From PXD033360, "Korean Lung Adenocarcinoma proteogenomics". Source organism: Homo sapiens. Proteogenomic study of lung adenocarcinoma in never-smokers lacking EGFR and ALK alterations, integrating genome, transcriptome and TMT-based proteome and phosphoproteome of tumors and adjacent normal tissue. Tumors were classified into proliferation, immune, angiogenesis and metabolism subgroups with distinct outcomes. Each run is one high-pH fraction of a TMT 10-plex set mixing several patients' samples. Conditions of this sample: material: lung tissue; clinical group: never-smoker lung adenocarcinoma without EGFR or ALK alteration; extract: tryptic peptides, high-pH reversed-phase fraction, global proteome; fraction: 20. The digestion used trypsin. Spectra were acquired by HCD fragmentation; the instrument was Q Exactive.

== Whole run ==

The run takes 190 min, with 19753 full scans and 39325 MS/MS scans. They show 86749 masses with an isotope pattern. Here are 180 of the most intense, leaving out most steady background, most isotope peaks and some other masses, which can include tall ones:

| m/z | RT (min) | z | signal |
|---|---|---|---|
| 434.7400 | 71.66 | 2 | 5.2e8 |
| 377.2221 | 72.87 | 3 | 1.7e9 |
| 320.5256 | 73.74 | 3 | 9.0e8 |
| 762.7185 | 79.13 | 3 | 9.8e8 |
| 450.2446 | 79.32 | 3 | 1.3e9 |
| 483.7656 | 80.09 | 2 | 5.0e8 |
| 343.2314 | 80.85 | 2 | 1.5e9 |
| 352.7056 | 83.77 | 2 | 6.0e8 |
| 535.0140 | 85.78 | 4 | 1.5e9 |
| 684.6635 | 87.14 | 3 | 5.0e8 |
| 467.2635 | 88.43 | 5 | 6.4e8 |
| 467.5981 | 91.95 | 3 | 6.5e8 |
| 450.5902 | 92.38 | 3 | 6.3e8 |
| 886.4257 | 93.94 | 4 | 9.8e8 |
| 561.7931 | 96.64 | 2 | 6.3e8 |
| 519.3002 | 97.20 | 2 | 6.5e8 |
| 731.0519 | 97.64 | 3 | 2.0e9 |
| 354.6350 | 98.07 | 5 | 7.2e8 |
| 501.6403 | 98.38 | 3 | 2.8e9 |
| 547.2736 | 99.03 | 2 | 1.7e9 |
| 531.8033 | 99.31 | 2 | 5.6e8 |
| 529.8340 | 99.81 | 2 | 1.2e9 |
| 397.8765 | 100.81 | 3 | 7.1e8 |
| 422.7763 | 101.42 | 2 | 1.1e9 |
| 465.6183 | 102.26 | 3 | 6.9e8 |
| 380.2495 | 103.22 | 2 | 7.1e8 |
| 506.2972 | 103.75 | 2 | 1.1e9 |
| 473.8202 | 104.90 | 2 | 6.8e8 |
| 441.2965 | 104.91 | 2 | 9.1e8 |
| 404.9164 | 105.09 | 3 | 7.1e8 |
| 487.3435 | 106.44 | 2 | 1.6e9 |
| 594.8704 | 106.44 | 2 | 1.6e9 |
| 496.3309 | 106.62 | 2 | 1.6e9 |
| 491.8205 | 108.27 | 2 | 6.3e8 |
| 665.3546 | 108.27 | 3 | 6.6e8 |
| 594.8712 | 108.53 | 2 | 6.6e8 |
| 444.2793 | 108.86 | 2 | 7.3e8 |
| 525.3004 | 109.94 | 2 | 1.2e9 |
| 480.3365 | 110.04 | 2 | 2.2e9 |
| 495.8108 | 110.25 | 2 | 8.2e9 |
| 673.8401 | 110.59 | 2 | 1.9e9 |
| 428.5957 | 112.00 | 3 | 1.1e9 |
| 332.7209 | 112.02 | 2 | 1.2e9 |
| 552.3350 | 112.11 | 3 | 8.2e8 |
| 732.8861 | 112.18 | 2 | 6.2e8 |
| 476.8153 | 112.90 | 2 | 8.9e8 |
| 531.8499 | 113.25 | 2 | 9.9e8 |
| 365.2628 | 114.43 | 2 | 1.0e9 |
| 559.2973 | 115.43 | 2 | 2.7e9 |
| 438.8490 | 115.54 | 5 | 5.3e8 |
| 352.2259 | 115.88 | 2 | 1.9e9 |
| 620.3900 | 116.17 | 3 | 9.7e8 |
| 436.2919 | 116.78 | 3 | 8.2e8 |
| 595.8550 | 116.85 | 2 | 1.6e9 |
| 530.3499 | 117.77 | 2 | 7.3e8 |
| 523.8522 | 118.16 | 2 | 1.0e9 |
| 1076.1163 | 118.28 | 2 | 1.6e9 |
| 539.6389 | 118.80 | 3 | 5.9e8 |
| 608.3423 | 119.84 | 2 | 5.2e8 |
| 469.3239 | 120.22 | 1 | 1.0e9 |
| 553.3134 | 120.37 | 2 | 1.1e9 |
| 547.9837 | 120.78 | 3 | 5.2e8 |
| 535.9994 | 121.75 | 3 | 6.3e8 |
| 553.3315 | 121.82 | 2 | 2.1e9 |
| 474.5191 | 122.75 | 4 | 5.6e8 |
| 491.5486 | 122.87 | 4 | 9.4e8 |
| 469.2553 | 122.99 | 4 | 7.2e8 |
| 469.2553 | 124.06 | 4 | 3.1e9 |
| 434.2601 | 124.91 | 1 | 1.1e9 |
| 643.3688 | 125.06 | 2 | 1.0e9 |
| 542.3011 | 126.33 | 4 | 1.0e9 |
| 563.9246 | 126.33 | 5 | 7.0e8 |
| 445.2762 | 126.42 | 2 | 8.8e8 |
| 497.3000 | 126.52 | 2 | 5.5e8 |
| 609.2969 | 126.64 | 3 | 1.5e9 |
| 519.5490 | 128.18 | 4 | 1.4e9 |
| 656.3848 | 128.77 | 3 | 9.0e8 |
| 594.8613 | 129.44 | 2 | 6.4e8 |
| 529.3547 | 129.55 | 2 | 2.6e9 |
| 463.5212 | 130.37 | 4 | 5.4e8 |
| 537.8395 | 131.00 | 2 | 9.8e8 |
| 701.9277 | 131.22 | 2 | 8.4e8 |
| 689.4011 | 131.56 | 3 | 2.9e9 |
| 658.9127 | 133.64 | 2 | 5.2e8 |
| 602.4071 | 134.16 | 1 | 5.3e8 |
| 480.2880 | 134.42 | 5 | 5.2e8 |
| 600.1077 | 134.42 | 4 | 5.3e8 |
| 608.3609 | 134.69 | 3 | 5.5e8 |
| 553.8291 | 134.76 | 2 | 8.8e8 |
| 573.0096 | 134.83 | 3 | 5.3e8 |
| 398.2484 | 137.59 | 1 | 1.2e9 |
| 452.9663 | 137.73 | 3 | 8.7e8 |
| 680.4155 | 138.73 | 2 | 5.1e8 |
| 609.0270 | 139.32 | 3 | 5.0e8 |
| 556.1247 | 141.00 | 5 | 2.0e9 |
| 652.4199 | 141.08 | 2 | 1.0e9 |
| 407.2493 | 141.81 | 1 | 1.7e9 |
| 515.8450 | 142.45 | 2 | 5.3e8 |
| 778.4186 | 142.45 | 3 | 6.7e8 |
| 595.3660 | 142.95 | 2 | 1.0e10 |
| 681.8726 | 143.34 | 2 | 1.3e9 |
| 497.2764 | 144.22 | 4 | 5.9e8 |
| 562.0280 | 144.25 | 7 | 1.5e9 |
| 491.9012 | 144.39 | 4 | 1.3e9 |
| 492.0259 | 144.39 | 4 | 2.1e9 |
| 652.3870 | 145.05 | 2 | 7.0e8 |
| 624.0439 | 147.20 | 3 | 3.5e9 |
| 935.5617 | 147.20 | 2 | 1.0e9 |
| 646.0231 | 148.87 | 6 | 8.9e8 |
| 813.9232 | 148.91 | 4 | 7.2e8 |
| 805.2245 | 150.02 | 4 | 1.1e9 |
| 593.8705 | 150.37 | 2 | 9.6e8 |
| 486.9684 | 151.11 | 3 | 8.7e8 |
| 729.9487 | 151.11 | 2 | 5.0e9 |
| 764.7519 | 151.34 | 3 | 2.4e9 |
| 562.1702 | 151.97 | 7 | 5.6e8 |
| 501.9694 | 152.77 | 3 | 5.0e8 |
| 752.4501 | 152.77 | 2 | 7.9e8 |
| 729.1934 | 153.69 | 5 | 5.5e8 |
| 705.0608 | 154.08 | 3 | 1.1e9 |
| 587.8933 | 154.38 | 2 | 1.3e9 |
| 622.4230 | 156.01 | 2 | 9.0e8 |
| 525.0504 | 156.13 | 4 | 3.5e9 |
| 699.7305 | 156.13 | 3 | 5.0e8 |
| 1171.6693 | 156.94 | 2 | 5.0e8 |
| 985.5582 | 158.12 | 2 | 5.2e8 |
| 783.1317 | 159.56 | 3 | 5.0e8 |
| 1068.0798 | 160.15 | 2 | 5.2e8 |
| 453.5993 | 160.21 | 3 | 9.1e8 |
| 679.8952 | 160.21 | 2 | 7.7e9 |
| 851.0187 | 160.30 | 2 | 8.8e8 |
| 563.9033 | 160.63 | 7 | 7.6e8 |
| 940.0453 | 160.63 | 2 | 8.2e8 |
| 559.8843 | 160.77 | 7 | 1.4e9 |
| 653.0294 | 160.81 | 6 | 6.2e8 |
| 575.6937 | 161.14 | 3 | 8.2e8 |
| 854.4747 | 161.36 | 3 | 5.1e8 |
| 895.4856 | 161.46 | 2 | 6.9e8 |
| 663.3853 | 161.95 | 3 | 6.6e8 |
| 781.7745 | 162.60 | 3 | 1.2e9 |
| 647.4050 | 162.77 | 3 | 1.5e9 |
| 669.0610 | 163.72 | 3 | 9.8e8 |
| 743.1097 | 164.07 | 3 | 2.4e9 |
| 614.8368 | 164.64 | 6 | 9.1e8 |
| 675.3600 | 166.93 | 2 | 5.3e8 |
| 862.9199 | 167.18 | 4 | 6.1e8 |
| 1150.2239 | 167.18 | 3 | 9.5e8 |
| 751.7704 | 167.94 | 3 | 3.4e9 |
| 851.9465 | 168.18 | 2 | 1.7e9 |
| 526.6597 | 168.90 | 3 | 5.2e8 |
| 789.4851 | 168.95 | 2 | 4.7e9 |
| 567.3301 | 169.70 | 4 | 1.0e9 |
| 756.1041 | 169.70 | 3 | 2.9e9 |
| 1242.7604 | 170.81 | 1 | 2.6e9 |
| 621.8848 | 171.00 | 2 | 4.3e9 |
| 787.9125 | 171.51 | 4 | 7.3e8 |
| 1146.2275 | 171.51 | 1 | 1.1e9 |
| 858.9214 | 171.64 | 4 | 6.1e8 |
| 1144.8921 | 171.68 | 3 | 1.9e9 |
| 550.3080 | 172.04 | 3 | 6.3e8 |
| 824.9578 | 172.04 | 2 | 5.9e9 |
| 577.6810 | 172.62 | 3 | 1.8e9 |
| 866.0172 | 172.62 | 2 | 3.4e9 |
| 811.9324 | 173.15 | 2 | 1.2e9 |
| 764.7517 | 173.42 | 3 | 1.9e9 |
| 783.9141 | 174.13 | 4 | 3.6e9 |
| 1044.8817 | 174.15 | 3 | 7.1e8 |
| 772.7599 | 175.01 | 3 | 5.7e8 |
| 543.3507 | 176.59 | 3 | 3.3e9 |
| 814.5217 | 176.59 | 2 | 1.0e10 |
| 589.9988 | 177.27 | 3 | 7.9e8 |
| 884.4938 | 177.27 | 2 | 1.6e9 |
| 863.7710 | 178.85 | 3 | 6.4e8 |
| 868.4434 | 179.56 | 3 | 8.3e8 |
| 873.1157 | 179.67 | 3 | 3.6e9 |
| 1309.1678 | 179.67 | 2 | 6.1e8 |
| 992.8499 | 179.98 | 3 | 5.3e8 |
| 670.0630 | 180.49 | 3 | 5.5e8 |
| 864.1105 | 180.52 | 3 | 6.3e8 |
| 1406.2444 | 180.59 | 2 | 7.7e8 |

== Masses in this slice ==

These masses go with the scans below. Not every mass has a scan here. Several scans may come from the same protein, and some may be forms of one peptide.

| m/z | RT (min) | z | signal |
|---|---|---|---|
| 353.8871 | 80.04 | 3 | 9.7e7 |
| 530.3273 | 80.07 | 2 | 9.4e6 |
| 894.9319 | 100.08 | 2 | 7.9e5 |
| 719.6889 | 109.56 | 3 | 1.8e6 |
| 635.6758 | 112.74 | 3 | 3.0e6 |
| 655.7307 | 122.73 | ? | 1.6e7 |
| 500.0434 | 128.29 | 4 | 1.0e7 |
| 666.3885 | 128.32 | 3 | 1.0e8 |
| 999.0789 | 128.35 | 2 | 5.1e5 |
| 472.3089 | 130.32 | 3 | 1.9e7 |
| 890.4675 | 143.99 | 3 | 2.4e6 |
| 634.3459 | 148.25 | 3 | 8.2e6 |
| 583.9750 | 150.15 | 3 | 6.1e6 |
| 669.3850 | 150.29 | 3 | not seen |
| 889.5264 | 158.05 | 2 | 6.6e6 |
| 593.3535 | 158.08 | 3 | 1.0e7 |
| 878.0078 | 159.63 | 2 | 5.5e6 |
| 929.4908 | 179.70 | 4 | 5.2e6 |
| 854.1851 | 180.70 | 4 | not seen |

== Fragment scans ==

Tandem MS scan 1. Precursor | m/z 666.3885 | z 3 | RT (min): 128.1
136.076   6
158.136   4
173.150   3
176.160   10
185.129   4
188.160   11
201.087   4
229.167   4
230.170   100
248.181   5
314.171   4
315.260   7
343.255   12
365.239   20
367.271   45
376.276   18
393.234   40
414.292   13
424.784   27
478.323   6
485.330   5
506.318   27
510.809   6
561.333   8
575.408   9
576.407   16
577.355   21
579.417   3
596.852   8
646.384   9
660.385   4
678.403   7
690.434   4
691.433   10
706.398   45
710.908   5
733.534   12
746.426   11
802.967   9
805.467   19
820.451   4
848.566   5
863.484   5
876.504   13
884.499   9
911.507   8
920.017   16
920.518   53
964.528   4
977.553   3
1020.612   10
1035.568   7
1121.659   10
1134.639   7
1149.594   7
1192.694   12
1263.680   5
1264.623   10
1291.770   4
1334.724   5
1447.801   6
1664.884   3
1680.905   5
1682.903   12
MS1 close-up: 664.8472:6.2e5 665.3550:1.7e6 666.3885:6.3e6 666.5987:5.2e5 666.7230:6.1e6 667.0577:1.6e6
Assignment: (tmt)-YLAEVATGDDK(tmt)K(tmt) (almost certain, 99%)
Source protein: 14-3-3 protein sigma (SFN, P31947)
Ions assigned:
136.076	Y immonium
185.129	int LA
201.087	int AE
230.170	whole tag
314.171	int LAE
365.239	a_1
367.271	y_2++
376.276	y_1
393.234	b_1
424.784	y_3++
478.323	a_2
506.318	b_2
510.809	y_5++
561.333	y_6++
577.355	b_3
596.852	y_7++
646.384	y_8++
660.385	precursor-H2O+++
678.403	a_4
706.398	b_4
710.908	y_9++
733.534	y_2
746.426	y_10++
802.967	y_11++
805.467	b_5
848.566	y_3
876.504	b_6
977.553	b_7
1020.612	y_5
1121.659	y_6
1149.594	b_9
1192.694	y_7
1264.623	b_10
1291.770	y_8

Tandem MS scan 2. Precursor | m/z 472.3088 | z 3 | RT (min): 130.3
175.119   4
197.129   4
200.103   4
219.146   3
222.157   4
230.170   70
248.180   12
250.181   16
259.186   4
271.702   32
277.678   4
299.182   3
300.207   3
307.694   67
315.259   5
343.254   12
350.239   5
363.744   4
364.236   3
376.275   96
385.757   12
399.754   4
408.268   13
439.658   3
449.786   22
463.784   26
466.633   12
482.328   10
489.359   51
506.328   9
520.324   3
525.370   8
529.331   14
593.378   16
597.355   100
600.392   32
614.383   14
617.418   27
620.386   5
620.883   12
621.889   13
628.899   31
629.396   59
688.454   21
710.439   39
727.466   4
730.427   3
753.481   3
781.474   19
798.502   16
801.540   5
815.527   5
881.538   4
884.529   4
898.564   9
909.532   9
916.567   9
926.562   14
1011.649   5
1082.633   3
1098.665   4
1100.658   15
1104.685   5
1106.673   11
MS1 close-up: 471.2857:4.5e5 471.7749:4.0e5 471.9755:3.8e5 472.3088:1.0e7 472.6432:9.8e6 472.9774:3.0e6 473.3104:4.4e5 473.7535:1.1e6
Assignment: (tmt)-IRDLAQLK(tmt) (almost certain, 99%)
Source protein: Signal transducer and activator of transcription 6 (STAT6, P42226)
Ions assigned:
200.103	int AQ
230.170	whole tag
250.181	b_2++
299.182	b_3-NH3++
307.694	b_3++
315.259	a_1
343.254	b_1
364.236	b_4++
376.275	y_1
399.754	b_5++
449.786	y_6-H2O++
463.784	b_6++
466.633	precursor-NH3+++
482.328	b_2-NH3
489.359	y_2
520.324	b_7++
597.355	b_3-NH3
600.392	y_3-NH3
614.383	b_3
617.418	y_3
688.454	y_4
710.439	b_4-NH3
727.466	b_4
781.474	b_5-NH3
798.502	b_5
801.540	y_5
898.564	a_6
909.532	b_6-NH3
916.567	y_6
926.562	b_6

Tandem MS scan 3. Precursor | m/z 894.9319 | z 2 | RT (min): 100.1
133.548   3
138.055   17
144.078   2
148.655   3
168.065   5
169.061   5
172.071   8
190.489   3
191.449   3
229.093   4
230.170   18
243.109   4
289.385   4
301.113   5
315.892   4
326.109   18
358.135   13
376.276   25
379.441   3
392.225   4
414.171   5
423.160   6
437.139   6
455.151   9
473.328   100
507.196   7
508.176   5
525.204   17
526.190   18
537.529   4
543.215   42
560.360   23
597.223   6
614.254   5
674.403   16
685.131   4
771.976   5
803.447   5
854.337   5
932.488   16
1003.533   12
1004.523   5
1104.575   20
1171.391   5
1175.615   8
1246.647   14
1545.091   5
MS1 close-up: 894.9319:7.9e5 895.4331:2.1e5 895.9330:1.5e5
Assignment: (ac)-SGNGNAAATAEENSPK(tmt) (almost certain, 99%)
Source protein: Porphobilinogen deaminase (HMBS, P08397)
Ions assigned:
144.078	int GN-CO
169.061	b_2-H2O
172.071	int GN
229.093	int GNG
230.170	whole tag
243.109	int GNA
301.113	b_3
358.135	b_4
376.276	y_1
455.151	b_5-NH3
473.328	y_2
525.204	b_6-H2O
526.190	b_6-NH3
543.215	b_6
560.360	y_3
597.223	b_7-NH3
614.254	b_7
674.403	y_4
803.447	y_5
932.488	y_6
1003.533	y_7
1104.575	y_8
1175.615	y_9
1246.647	y_10

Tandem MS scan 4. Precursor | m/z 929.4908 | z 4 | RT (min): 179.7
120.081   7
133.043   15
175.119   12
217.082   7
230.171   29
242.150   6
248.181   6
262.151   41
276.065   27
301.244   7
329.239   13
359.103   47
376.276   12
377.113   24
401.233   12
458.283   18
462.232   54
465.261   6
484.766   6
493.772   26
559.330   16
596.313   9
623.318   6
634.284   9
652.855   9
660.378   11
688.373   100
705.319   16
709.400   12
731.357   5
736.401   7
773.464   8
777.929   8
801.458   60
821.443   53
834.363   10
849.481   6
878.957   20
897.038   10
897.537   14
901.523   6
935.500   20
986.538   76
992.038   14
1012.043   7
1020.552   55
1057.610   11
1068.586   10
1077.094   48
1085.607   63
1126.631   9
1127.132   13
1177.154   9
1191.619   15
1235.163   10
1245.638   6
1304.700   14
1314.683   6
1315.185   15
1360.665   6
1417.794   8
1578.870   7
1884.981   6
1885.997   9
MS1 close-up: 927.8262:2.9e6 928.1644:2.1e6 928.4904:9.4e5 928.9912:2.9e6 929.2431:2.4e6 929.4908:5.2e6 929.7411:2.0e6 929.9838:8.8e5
Assignment: (tmt)-VETELQGVC(cam)DTVLGLLDSHLIK(tmt)EAGDAESR as its M+2 isotope (almost certain, 99%)
Source protein: 14-3-3 protein sigma (SFN, P31947)
Ions assigned:
133.043	C(cam) immonium
175.119	y_1
217.082	int DT
230.171	whole tag
242.150	int LQ
262.151	y_2
276.065	int C(cam)D
301.244	a_1
329.239	b_1
359.103	int C(cam)DT-H2O
377.113	int C(cam)DT
458.283	b_2
462.232	y_4
559.330	b_3
596.313	y_9++
634.284	y_6
652.855	y_10++
660.378	a_4
688.373	b_4
705.319	y_7
709.400	y_11++
773.464	a_5
777.929	y_12++
801.458	b_5
821.443	y_13++
834.363	y_8
878.957	y_14++
935.500	y_15++
986.538	b_7
992.038	y_16++
1012.043	y_17-NH3++
1020.552	y_17++
1057.610	a_8
1068.586	b_8-NH3
1077.094	y_18++
1085.607	b_8
1126.631	y_19++
1127.132	y_19++ isotope
1177.154	y_20++
1191.619	y_9
1245.638	b_9
1304.700	y_10
1314.683	y_22++
1315.185	y_22++ isotope
1360.665	b_10
1417.794	y_11

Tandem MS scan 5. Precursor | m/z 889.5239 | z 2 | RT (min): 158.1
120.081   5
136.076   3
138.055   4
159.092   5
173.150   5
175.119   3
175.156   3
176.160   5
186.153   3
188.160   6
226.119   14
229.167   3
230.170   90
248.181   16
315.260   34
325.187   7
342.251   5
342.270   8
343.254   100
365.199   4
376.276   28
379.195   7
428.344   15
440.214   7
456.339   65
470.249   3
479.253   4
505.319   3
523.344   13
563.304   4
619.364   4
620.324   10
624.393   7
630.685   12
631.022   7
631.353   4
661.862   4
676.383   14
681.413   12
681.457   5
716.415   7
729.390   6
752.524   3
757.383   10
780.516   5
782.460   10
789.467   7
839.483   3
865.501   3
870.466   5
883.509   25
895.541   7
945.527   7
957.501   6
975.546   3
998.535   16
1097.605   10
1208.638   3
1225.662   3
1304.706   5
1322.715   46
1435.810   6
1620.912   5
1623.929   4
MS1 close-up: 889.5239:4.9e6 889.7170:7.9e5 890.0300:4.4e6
Assignment: (tmt)-LLPQVDTTGTFK(tmt) (almost certain, 99%)
Source protein: Long-chain fatty acid transport protein 1 (SLC27A1, Q6PCB7)
Ions assigned:
120.081	F immonium
226.119	int PQ
230.170	whole tag
315.260	a_1
325.187	int PQV
343.254	b_1
376.276	y_1
428.344	a_2
440.214	int PQVD
456.339	b_2
523.344	y_2
624.393	y_3
661.862	y_10++
681.413	y_4
681.457	b_4
752.524	a_5
780.516	b_5
782.460	y_5
865.501	y_6-H2O
883.509	y_6
895.541	b_6
998.535	y_7
1097.605	y_8
1208.638	y_9-NH3
1225.662	y_9
1304.706	y_10-H2O
1322.715	y_10
1435.810	y_11

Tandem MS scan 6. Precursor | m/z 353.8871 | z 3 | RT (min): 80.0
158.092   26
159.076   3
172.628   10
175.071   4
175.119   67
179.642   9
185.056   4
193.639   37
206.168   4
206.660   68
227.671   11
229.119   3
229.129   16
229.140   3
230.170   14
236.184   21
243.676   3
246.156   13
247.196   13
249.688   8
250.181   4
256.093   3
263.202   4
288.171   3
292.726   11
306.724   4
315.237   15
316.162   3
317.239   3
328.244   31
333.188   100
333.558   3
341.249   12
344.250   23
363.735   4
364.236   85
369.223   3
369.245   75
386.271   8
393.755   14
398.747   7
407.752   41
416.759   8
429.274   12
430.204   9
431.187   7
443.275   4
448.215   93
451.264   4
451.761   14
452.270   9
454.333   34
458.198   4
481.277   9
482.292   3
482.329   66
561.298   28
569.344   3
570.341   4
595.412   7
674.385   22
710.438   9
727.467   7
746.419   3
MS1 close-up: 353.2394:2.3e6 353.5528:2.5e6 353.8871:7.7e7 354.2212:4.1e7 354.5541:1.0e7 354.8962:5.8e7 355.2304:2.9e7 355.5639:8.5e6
Assignment: (tmt)-RIIDSAR (almost certain, 99%)
Source protein: 14-3-3 protein sigma (SFN, P31947)
Ions assigned:
158.092	y_1-NH3
159.076	int SA
175.119	y_1
193.639	b_1++
229.119	int ID
229.129	y_2-NH3
230.170	whole tag
246.156	y_2
250.181	b_2++
306.724	b_3++
316.162	y_3-NH3
333.188	y_3
364.236	b_4++
386.271	b_1
398.747	b_5-H2O++
407.752	b_5++
430.204	y_4-H2O
431.187	y_4-NH3
443.275	b_6++
448.215	y_4
482.329	b_2-NH3
561.298	y_5
595.412	b_3-NH3
674.385	y_6
710.438	b_4-NH3
727.467	b_4

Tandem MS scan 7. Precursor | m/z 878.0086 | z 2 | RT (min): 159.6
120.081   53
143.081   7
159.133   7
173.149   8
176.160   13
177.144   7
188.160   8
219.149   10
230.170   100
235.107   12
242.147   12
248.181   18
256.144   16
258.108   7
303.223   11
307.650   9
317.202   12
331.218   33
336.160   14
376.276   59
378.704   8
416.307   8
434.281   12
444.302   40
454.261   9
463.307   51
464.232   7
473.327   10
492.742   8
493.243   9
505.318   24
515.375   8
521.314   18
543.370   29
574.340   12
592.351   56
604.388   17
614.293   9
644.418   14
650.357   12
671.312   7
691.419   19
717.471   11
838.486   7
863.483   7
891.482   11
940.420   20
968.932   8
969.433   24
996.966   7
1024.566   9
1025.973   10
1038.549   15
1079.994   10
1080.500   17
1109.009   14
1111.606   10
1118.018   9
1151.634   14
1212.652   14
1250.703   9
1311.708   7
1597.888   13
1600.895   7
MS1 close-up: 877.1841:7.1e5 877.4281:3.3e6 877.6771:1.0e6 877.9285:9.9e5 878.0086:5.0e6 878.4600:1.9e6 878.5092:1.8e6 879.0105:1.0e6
Assignment: (tmt)-TLVTSC(cam)FLVEK(tmt) (almost certain, 99%)
Source protein: Signal transducer and activator of transcription 6 (STAT6, P42226)
Ions assigned:
120.081	F immonium
230.170	whole tag
303.223	a_1
331.218	b_1
376.276	y_1
416.307	a_2
444.302	b_2
505.318	y_2
515.375	a_3
543.370	b_3
604.388	y_3
644.418	b_4
717.471	y_4
863.483	a_6
891.482	b_6
1024.566	y_6
1038.549	b_7
1111.606	y_7
1151.634	b_8
1212.652	y_8
1250.703	b_9
1311.708	y_9

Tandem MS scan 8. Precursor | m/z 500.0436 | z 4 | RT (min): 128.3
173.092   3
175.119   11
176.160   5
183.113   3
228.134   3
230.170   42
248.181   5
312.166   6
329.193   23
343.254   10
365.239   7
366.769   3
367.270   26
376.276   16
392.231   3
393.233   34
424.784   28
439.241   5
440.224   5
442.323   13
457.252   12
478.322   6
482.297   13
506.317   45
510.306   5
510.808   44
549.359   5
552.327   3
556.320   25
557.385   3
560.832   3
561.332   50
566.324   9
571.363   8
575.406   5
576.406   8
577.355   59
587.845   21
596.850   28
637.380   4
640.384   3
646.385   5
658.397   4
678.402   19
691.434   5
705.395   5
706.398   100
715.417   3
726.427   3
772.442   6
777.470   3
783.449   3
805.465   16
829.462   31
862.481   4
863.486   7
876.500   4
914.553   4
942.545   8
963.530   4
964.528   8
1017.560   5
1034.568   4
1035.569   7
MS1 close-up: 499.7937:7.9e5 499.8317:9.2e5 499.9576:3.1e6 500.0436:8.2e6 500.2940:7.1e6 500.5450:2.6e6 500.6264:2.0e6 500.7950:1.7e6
Same neutral mass as scan 1, in a different charge state and at about the same time. Recurring here: scan 1's b_6, y_1, y_2++, y_3++, y_5++, y_6++, y_7++ and y_8++.
Assignment: (tmt)-YLAEVATGDDK(tmt)K(tmt) (almost certain, 99%)
Source protein: 14-3-3 protein sigma (SFN, P31947)
Ions assigned:
173.092	int AT
230.170	whole tag
365.239	a_1
367.270	y_2++
376.276	y_1
393.233	b_1
424.784	y_3++
478.322	a_2
482.297	y_4++
506.317	b_2
510.808	y_5++
549.359	a_3
552.327	y_6-H2O++
561.332	y_6++
577.355	b_3
587.845	y_7-H2O++
596.850	y_7++
637.380	y_8-H2O++
646.385	y_8++
678.402	a_4
706.398	b_4
777.470	a_5
805.465	b_5
876.500	b_6
1034.568	b_8

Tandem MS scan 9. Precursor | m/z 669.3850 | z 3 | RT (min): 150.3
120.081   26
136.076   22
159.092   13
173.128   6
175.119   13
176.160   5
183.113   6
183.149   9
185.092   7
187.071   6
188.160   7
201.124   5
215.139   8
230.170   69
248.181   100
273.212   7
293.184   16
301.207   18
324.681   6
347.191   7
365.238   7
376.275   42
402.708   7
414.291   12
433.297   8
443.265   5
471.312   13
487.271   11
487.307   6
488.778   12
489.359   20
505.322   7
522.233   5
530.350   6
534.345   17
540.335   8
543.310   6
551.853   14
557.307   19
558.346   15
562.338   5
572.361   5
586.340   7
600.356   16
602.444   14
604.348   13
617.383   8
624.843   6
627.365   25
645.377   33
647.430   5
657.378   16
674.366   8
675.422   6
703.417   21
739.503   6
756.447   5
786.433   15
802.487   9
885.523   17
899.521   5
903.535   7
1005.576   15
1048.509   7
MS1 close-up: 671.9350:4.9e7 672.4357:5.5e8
Assignment: no reliable match

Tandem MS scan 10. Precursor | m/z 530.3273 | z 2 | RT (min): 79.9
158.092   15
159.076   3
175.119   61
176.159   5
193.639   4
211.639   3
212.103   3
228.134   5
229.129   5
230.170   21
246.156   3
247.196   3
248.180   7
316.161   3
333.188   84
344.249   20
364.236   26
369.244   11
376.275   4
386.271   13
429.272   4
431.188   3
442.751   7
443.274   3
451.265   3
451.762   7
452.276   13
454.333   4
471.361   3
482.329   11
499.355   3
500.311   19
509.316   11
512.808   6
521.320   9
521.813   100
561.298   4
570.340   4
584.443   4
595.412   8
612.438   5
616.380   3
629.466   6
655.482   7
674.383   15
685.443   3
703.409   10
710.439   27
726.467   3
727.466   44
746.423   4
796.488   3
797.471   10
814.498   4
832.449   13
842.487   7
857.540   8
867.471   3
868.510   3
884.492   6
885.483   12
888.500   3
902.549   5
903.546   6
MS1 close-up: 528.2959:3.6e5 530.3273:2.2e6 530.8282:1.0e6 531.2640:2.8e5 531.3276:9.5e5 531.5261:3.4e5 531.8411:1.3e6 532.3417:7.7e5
Same neutral mass as scan 6, at another charge and at about the same time. The peaks in common include that scan's b_4, b_4++, b_6++, y_1, y_2, y_3, y_5 and y_6.
Assignment: (tmt)-RIIDSAR (almost certain, 99%)
Source protein: 14-3-3 protein sigma (SFN, P31947)
Ions assigned:
158.092	y_1-NH3
159.076	int SA
175.119	y_1
229.129	y_2-NH3
230.170	whole tag
246.156	y_2
316.161	y_3-NH3
333.188	y_3
364.236	b_4++
386.271	b_1
431.188	y_4-NH3
443.274	b_6++
471.361	a_2
482.329	b_2-NH3
499.355	b_2
521.320	precursor-H2O++
521.813	precursor-NH3++
561.298	y_5
584.443	a_3
595.412	b_3-NH3
612.438	b_3
674.383	y_6
710.439	b_4-NH3
727.466	b_4
796.488	b_5-H2O
797.471	b_5-NH3
814.498	b_5
868.510	b_6-NH3

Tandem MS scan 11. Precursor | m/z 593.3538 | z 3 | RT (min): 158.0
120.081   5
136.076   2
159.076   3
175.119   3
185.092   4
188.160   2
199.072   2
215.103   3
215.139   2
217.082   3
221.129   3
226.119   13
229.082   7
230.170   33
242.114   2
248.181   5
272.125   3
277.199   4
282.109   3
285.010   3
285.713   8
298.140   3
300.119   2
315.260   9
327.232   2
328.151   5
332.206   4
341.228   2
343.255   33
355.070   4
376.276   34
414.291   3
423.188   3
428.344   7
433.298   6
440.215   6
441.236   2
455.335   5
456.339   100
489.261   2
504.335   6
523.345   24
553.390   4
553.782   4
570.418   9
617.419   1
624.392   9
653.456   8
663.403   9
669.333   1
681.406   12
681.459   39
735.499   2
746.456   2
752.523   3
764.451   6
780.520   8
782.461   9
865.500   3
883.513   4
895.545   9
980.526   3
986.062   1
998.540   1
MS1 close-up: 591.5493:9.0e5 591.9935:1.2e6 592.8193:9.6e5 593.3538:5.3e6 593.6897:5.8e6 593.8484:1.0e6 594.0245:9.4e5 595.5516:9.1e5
Same neutral mass as scan 5, in a different charge state and at about the same time. The peaks in common include scan 5's b_5, b_6, y_1, y_2, y_3, y_5, y_6 and y_7.
Assignment: (tmt)-LLPQVDTTGTFK(tmt) (almost certain, 99%)
Source protein: Long-chain fatty acid transport protein 1 (SLC27A1, Q6PCB7)
Ions assigned:
120.081	F immonium
159.076	int TG
199.072	int DT-H2O
215.103	int VD
217.082	int DT
226.119	int PQ
230.170	whole tag
315.260	a_1
332.206	y_4-H2O++
343.255	b_1
376.276	y_1
428.344	a_2
440.215	int PQVD
456.339	b_2
523.345	y_2
553.390	b_3
624.392	y_3
663.403	y_4-H2O
752.523	a_5
764.451	y_5-H2O
780.520	b_5
782.461	y_5
865.500	y_6-H2O
883.513	y_6
895.545	b_6
980.526	y_7-H2O
998.540	y_7

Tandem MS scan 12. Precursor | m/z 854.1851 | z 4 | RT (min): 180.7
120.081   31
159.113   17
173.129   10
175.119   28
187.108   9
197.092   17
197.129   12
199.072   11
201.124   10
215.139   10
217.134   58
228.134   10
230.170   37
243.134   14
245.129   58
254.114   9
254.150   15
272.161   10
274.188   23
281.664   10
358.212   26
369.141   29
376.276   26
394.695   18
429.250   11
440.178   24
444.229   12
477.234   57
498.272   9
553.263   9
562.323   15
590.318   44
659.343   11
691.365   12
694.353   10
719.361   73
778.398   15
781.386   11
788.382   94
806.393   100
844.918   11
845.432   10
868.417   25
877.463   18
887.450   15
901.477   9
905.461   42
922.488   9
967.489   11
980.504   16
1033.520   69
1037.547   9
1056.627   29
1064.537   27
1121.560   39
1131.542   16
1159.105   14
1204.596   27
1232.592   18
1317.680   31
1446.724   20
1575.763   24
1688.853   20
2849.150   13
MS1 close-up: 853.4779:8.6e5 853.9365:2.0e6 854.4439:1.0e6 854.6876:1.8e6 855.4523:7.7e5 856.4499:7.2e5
Assignment: (tmt)-SC(cam)LESVQPFLASILEELM(ox)GPVSSGFSEVR (almost certain, 99%)
Source protein: Protein Niban 1 (NIBAN1, Q9BZQ8)
Ions assigned:
120.081	F immonium
159.113	int SV-CO
173.129	int SI-CO
175.119	y_1
187.108	int SV
197.129	int PV
201.124	int SI
215.139	int LE-CO
217.134	int PF-CO
228.134	int VQ
230.170	whole tag
243.134	int LE
245.129	int PF
254.150	int GPV
272.161	int LAS
274.188	y_2
358.212	int PFL
429.250	int PFLA
477.234	b_2
562.323	a_3
590.318	b_3
691.365	a_4
694.353	y_6
719.361	b_4
778.398	a_5
781.386	y_7
788.382	b_5-H2O
806.393	b_5
868.417	y_8
877.463	a_6
887.450	b_6-H2O
905.461	b_6
967.489	y_9
1033.520	b_7
1064.537	y_10
1121.560	y_11
1204.596	y_12-CH4SO
1317.680	y_13-CH4SO
1446.724	y_14-CH4SO
1575.763	y_15-CH4SO
1688.853	y_16-CH4SO

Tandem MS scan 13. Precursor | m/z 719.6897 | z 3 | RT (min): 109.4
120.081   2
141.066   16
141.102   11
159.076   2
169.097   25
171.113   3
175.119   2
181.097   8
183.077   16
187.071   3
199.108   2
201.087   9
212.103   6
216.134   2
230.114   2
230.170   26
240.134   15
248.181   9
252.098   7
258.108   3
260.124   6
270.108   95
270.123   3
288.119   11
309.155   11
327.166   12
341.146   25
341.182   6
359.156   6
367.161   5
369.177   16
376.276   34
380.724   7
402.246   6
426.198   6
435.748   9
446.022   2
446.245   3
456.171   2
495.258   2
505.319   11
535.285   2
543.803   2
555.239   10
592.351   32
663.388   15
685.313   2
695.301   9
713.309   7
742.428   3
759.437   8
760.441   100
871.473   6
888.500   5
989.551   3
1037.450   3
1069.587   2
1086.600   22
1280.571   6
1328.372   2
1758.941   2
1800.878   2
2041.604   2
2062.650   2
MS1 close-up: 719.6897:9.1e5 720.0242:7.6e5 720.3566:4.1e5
Assignment: (ac)-SASAPAAEGEGTPTQPASEK(tmt) (almost certain, 99%)
Source protein: Protein DEK (DEK, P35659)
Ions assigned:
141.066	int AS-H2O
141.102	int AP-CO
159.076	int AS
169.097	int AP
171.113	int TP-CO
181.097	int TP-H2O
183.077	b_2-H2O
187.071	int EG
199.108	int TP
201.087	b_2
212.103	int TQ-H2O
230.114	int TQ
230.170	whole tag
240.134	int APA
258.108	int AEG
260.124	a_3
270.108	b_3-H2O
288.119	b_3
309.155	int PTQ-H2O
327.166	int PTQ
341.146	b_4-H2O
359.156	b_4
369.177	int PAAE
376.276	y_1
380.724	y_5++
426.198	int PAAEG
435.748	y_6-H2O++
495.258	int PTQPA
505.319	y_2
535.285	y_8-NH3++
543.803	y_8++
555.239	int PAAEGE
592.351	y_3
663.388	y_4
742.428	y_5-H2O
760.441	y_5
871.473	y_6-NH3
888.500	y_6
989.551	y_7
1086.600	y_8

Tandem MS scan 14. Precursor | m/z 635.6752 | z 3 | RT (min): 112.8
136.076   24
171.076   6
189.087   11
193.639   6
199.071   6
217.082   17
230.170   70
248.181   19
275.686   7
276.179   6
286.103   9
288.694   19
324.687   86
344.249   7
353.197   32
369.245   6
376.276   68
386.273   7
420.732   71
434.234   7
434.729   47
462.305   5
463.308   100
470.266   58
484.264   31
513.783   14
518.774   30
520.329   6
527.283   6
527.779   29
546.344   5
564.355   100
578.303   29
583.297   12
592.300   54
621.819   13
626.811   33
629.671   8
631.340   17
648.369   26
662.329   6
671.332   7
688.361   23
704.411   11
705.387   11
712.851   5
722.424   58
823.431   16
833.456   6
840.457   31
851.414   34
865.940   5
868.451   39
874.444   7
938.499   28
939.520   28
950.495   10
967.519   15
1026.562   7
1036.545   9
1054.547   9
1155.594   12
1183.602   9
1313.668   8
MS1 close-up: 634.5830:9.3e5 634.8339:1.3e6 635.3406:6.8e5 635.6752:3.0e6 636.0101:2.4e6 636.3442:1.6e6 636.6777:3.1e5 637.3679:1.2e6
Assignment: (tmt)-RFDGYVSESATSK(tmt) (almost certain, 99%)
Source protein: Long-chain fatty acid transport protein 1 (SLC27A1, Q6PCB7)
Ions assigned:
136.076	Y immonium
171.076	int TS-H2O
189.087	int TS
193.639	b_1++
199.071	int SE-H2O
217.082	int SE
230.170	whole tag
324.687	b_3++
353.197	b_4++
376.276	y_1
386.273	b_1
434.729	b_5++
463.308	y_2
484.264	b_6++
518.774	b_7-H2O++
527.779	b_7++
546.344	y_3-H2O
564.355	y_3
583.297	b_8-H2O++
592.300	b_8++
626.811	b_9-H2O++
629.671	precursor-H2O+++
631.340	b_3-NH3
648.369	b_3
662.329	b_10-H2O++
671.332	b_10++
688.361	b_4-NH3
704.411	y_5-H2O
705.387	b_4
712.851	b_11-H2O++
722.424	y_5
833.456	y_6-H2O
840.457	a_5
868.451	b_5
938.499	y_7
939.520	a_6
950.495	b_6-NH3
967.519	b_6
1026.562	a_7
1036.545	b_7-H2O
1054.547	b_7
1155.594	a_8
1183.602	b_8

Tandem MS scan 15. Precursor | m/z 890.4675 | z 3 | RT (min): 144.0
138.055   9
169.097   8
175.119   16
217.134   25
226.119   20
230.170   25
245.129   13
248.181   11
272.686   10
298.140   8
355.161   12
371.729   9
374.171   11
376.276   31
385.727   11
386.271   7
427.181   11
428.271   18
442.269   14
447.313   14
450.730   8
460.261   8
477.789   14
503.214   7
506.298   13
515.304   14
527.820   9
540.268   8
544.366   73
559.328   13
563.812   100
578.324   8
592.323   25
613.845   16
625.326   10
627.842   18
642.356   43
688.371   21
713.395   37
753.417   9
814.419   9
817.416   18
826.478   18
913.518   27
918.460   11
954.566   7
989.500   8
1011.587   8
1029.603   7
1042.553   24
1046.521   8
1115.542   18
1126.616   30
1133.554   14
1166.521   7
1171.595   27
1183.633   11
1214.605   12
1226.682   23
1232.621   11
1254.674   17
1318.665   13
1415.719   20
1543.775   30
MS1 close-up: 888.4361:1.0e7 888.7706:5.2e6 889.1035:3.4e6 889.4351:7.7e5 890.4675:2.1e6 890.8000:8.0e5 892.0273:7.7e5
Assignment: (tmt)-RQQQLAGN(deam)GAPFEESLAPLQER (almost certain, 99%)
Source protein: Signal transducer and activator of transcription 6 (STAT6, P42226)
Ions assigned:
169.097	int AP
175.119	y_1
217.134	int PF-CO
226.119	int GAP
230.170	whole tag
245.129	int PF
374.171	int PFE
385.727	b_4++
386.271	b_1
442.269	b_5++
477.789	b_6++
503.214	int PFEE
506.298	b_7++
563.812	b_8++
592.323	b_9++
625.326	y_5-NH3
627.842	b_10++
642.356	y_5
713.395	y_6
753.417	b_4-NH3
814.419	b_13++
826.478	y_7
913.518	y_8
954.566	b_6
1011.587	b_7
1042.553	y_9
1126.616	b_8
1133.554	y_21-H2O++
1171.595	y_10
1183.633	b_9
1226.682	a_10
1254.674	b_10
1318.665	y_11
1415.719	y_12
1543.775	y_14

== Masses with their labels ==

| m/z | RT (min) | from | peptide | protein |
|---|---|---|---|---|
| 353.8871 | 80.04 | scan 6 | (tmt)-RIIDSAR | SFN |
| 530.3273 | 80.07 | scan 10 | (tmt)-RIIDSAR | SFN |
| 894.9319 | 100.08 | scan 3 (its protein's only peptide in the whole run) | (ac)-SGNGNAAATAEENSPK(tmt) | HMBS (rests on one peptide) |
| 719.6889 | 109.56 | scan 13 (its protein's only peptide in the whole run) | (ac)-SASAPAAEGEGTPTQPASEK(tmt) | DEK (rests on one peptide) |
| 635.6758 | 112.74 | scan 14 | (tmt)-RFDGYVSESATSK(tmt) | SLC27A1 |
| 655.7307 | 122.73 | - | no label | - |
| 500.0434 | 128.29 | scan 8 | (tmt)-YLAEVATGDDK(tmt)K(tmt) | SFN |
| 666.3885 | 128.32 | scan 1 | (tmt)-YLAEVATGDDK(tmt)K(tmt) | SFN |
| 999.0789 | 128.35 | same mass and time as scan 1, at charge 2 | (tmt)-YLAEVATGDDK(tmt)K(tmt) | SFN |
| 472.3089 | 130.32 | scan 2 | (tmt)-IRDLAQLK(tmt) | STAT6 |
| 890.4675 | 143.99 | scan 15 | (tmt)-RQQQLAGN(deam)GAPFEESLAPLQER | STAT6 |
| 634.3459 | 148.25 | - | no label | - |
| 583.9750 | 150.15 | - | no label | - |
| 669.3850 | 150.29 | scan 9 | no label | - |
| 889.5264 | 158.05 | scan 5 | (tmt)-LLPQVDTTGTFK(tmt) | SLC27A1 |
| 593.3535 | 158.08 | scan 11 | (tmt)-LLPQVDTTGTFK(tmt) | SLC27A1 |
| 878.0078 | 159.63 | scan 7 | (tmt)-TLVTSC(cam)FLVEK(tmt) | STAT6 |
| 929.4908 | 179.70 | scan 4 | (tmt)-VETELQGVC(cam)DTVLGLLDSHLIK(tmt)EAGDAESR as its M+2 isotope | SFN |
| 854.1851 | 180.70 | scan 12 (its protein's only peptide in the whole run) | (tmt)-SC(cam)LESVQPFLASILEELM(ox)GPVSSGFSEVR | NIBAN1 (rests on one peptide) |

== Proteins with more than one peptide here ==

- Scans 1, 4, 6, 8 and 10: 3 peptides of 14-3-3 protein sigma (SFN, P31947). These scans cover residues 88-117 and 130-148 of its 248 residues.
- Scans 2, 7 and 15: 3 peptides of Signal transducer and activator of transcription 6 (STAT6, P42226). These scans cover residues 206-227, 267-277 and 606-613 of its 847 residues.
- Scans 5, 11 and 14: 2 peptides of Long-chain fatty acid transport protein 1 (SLC27A1, Q6PCB7). These scans cover residues 462-474 and 587-598 of its 646 residues.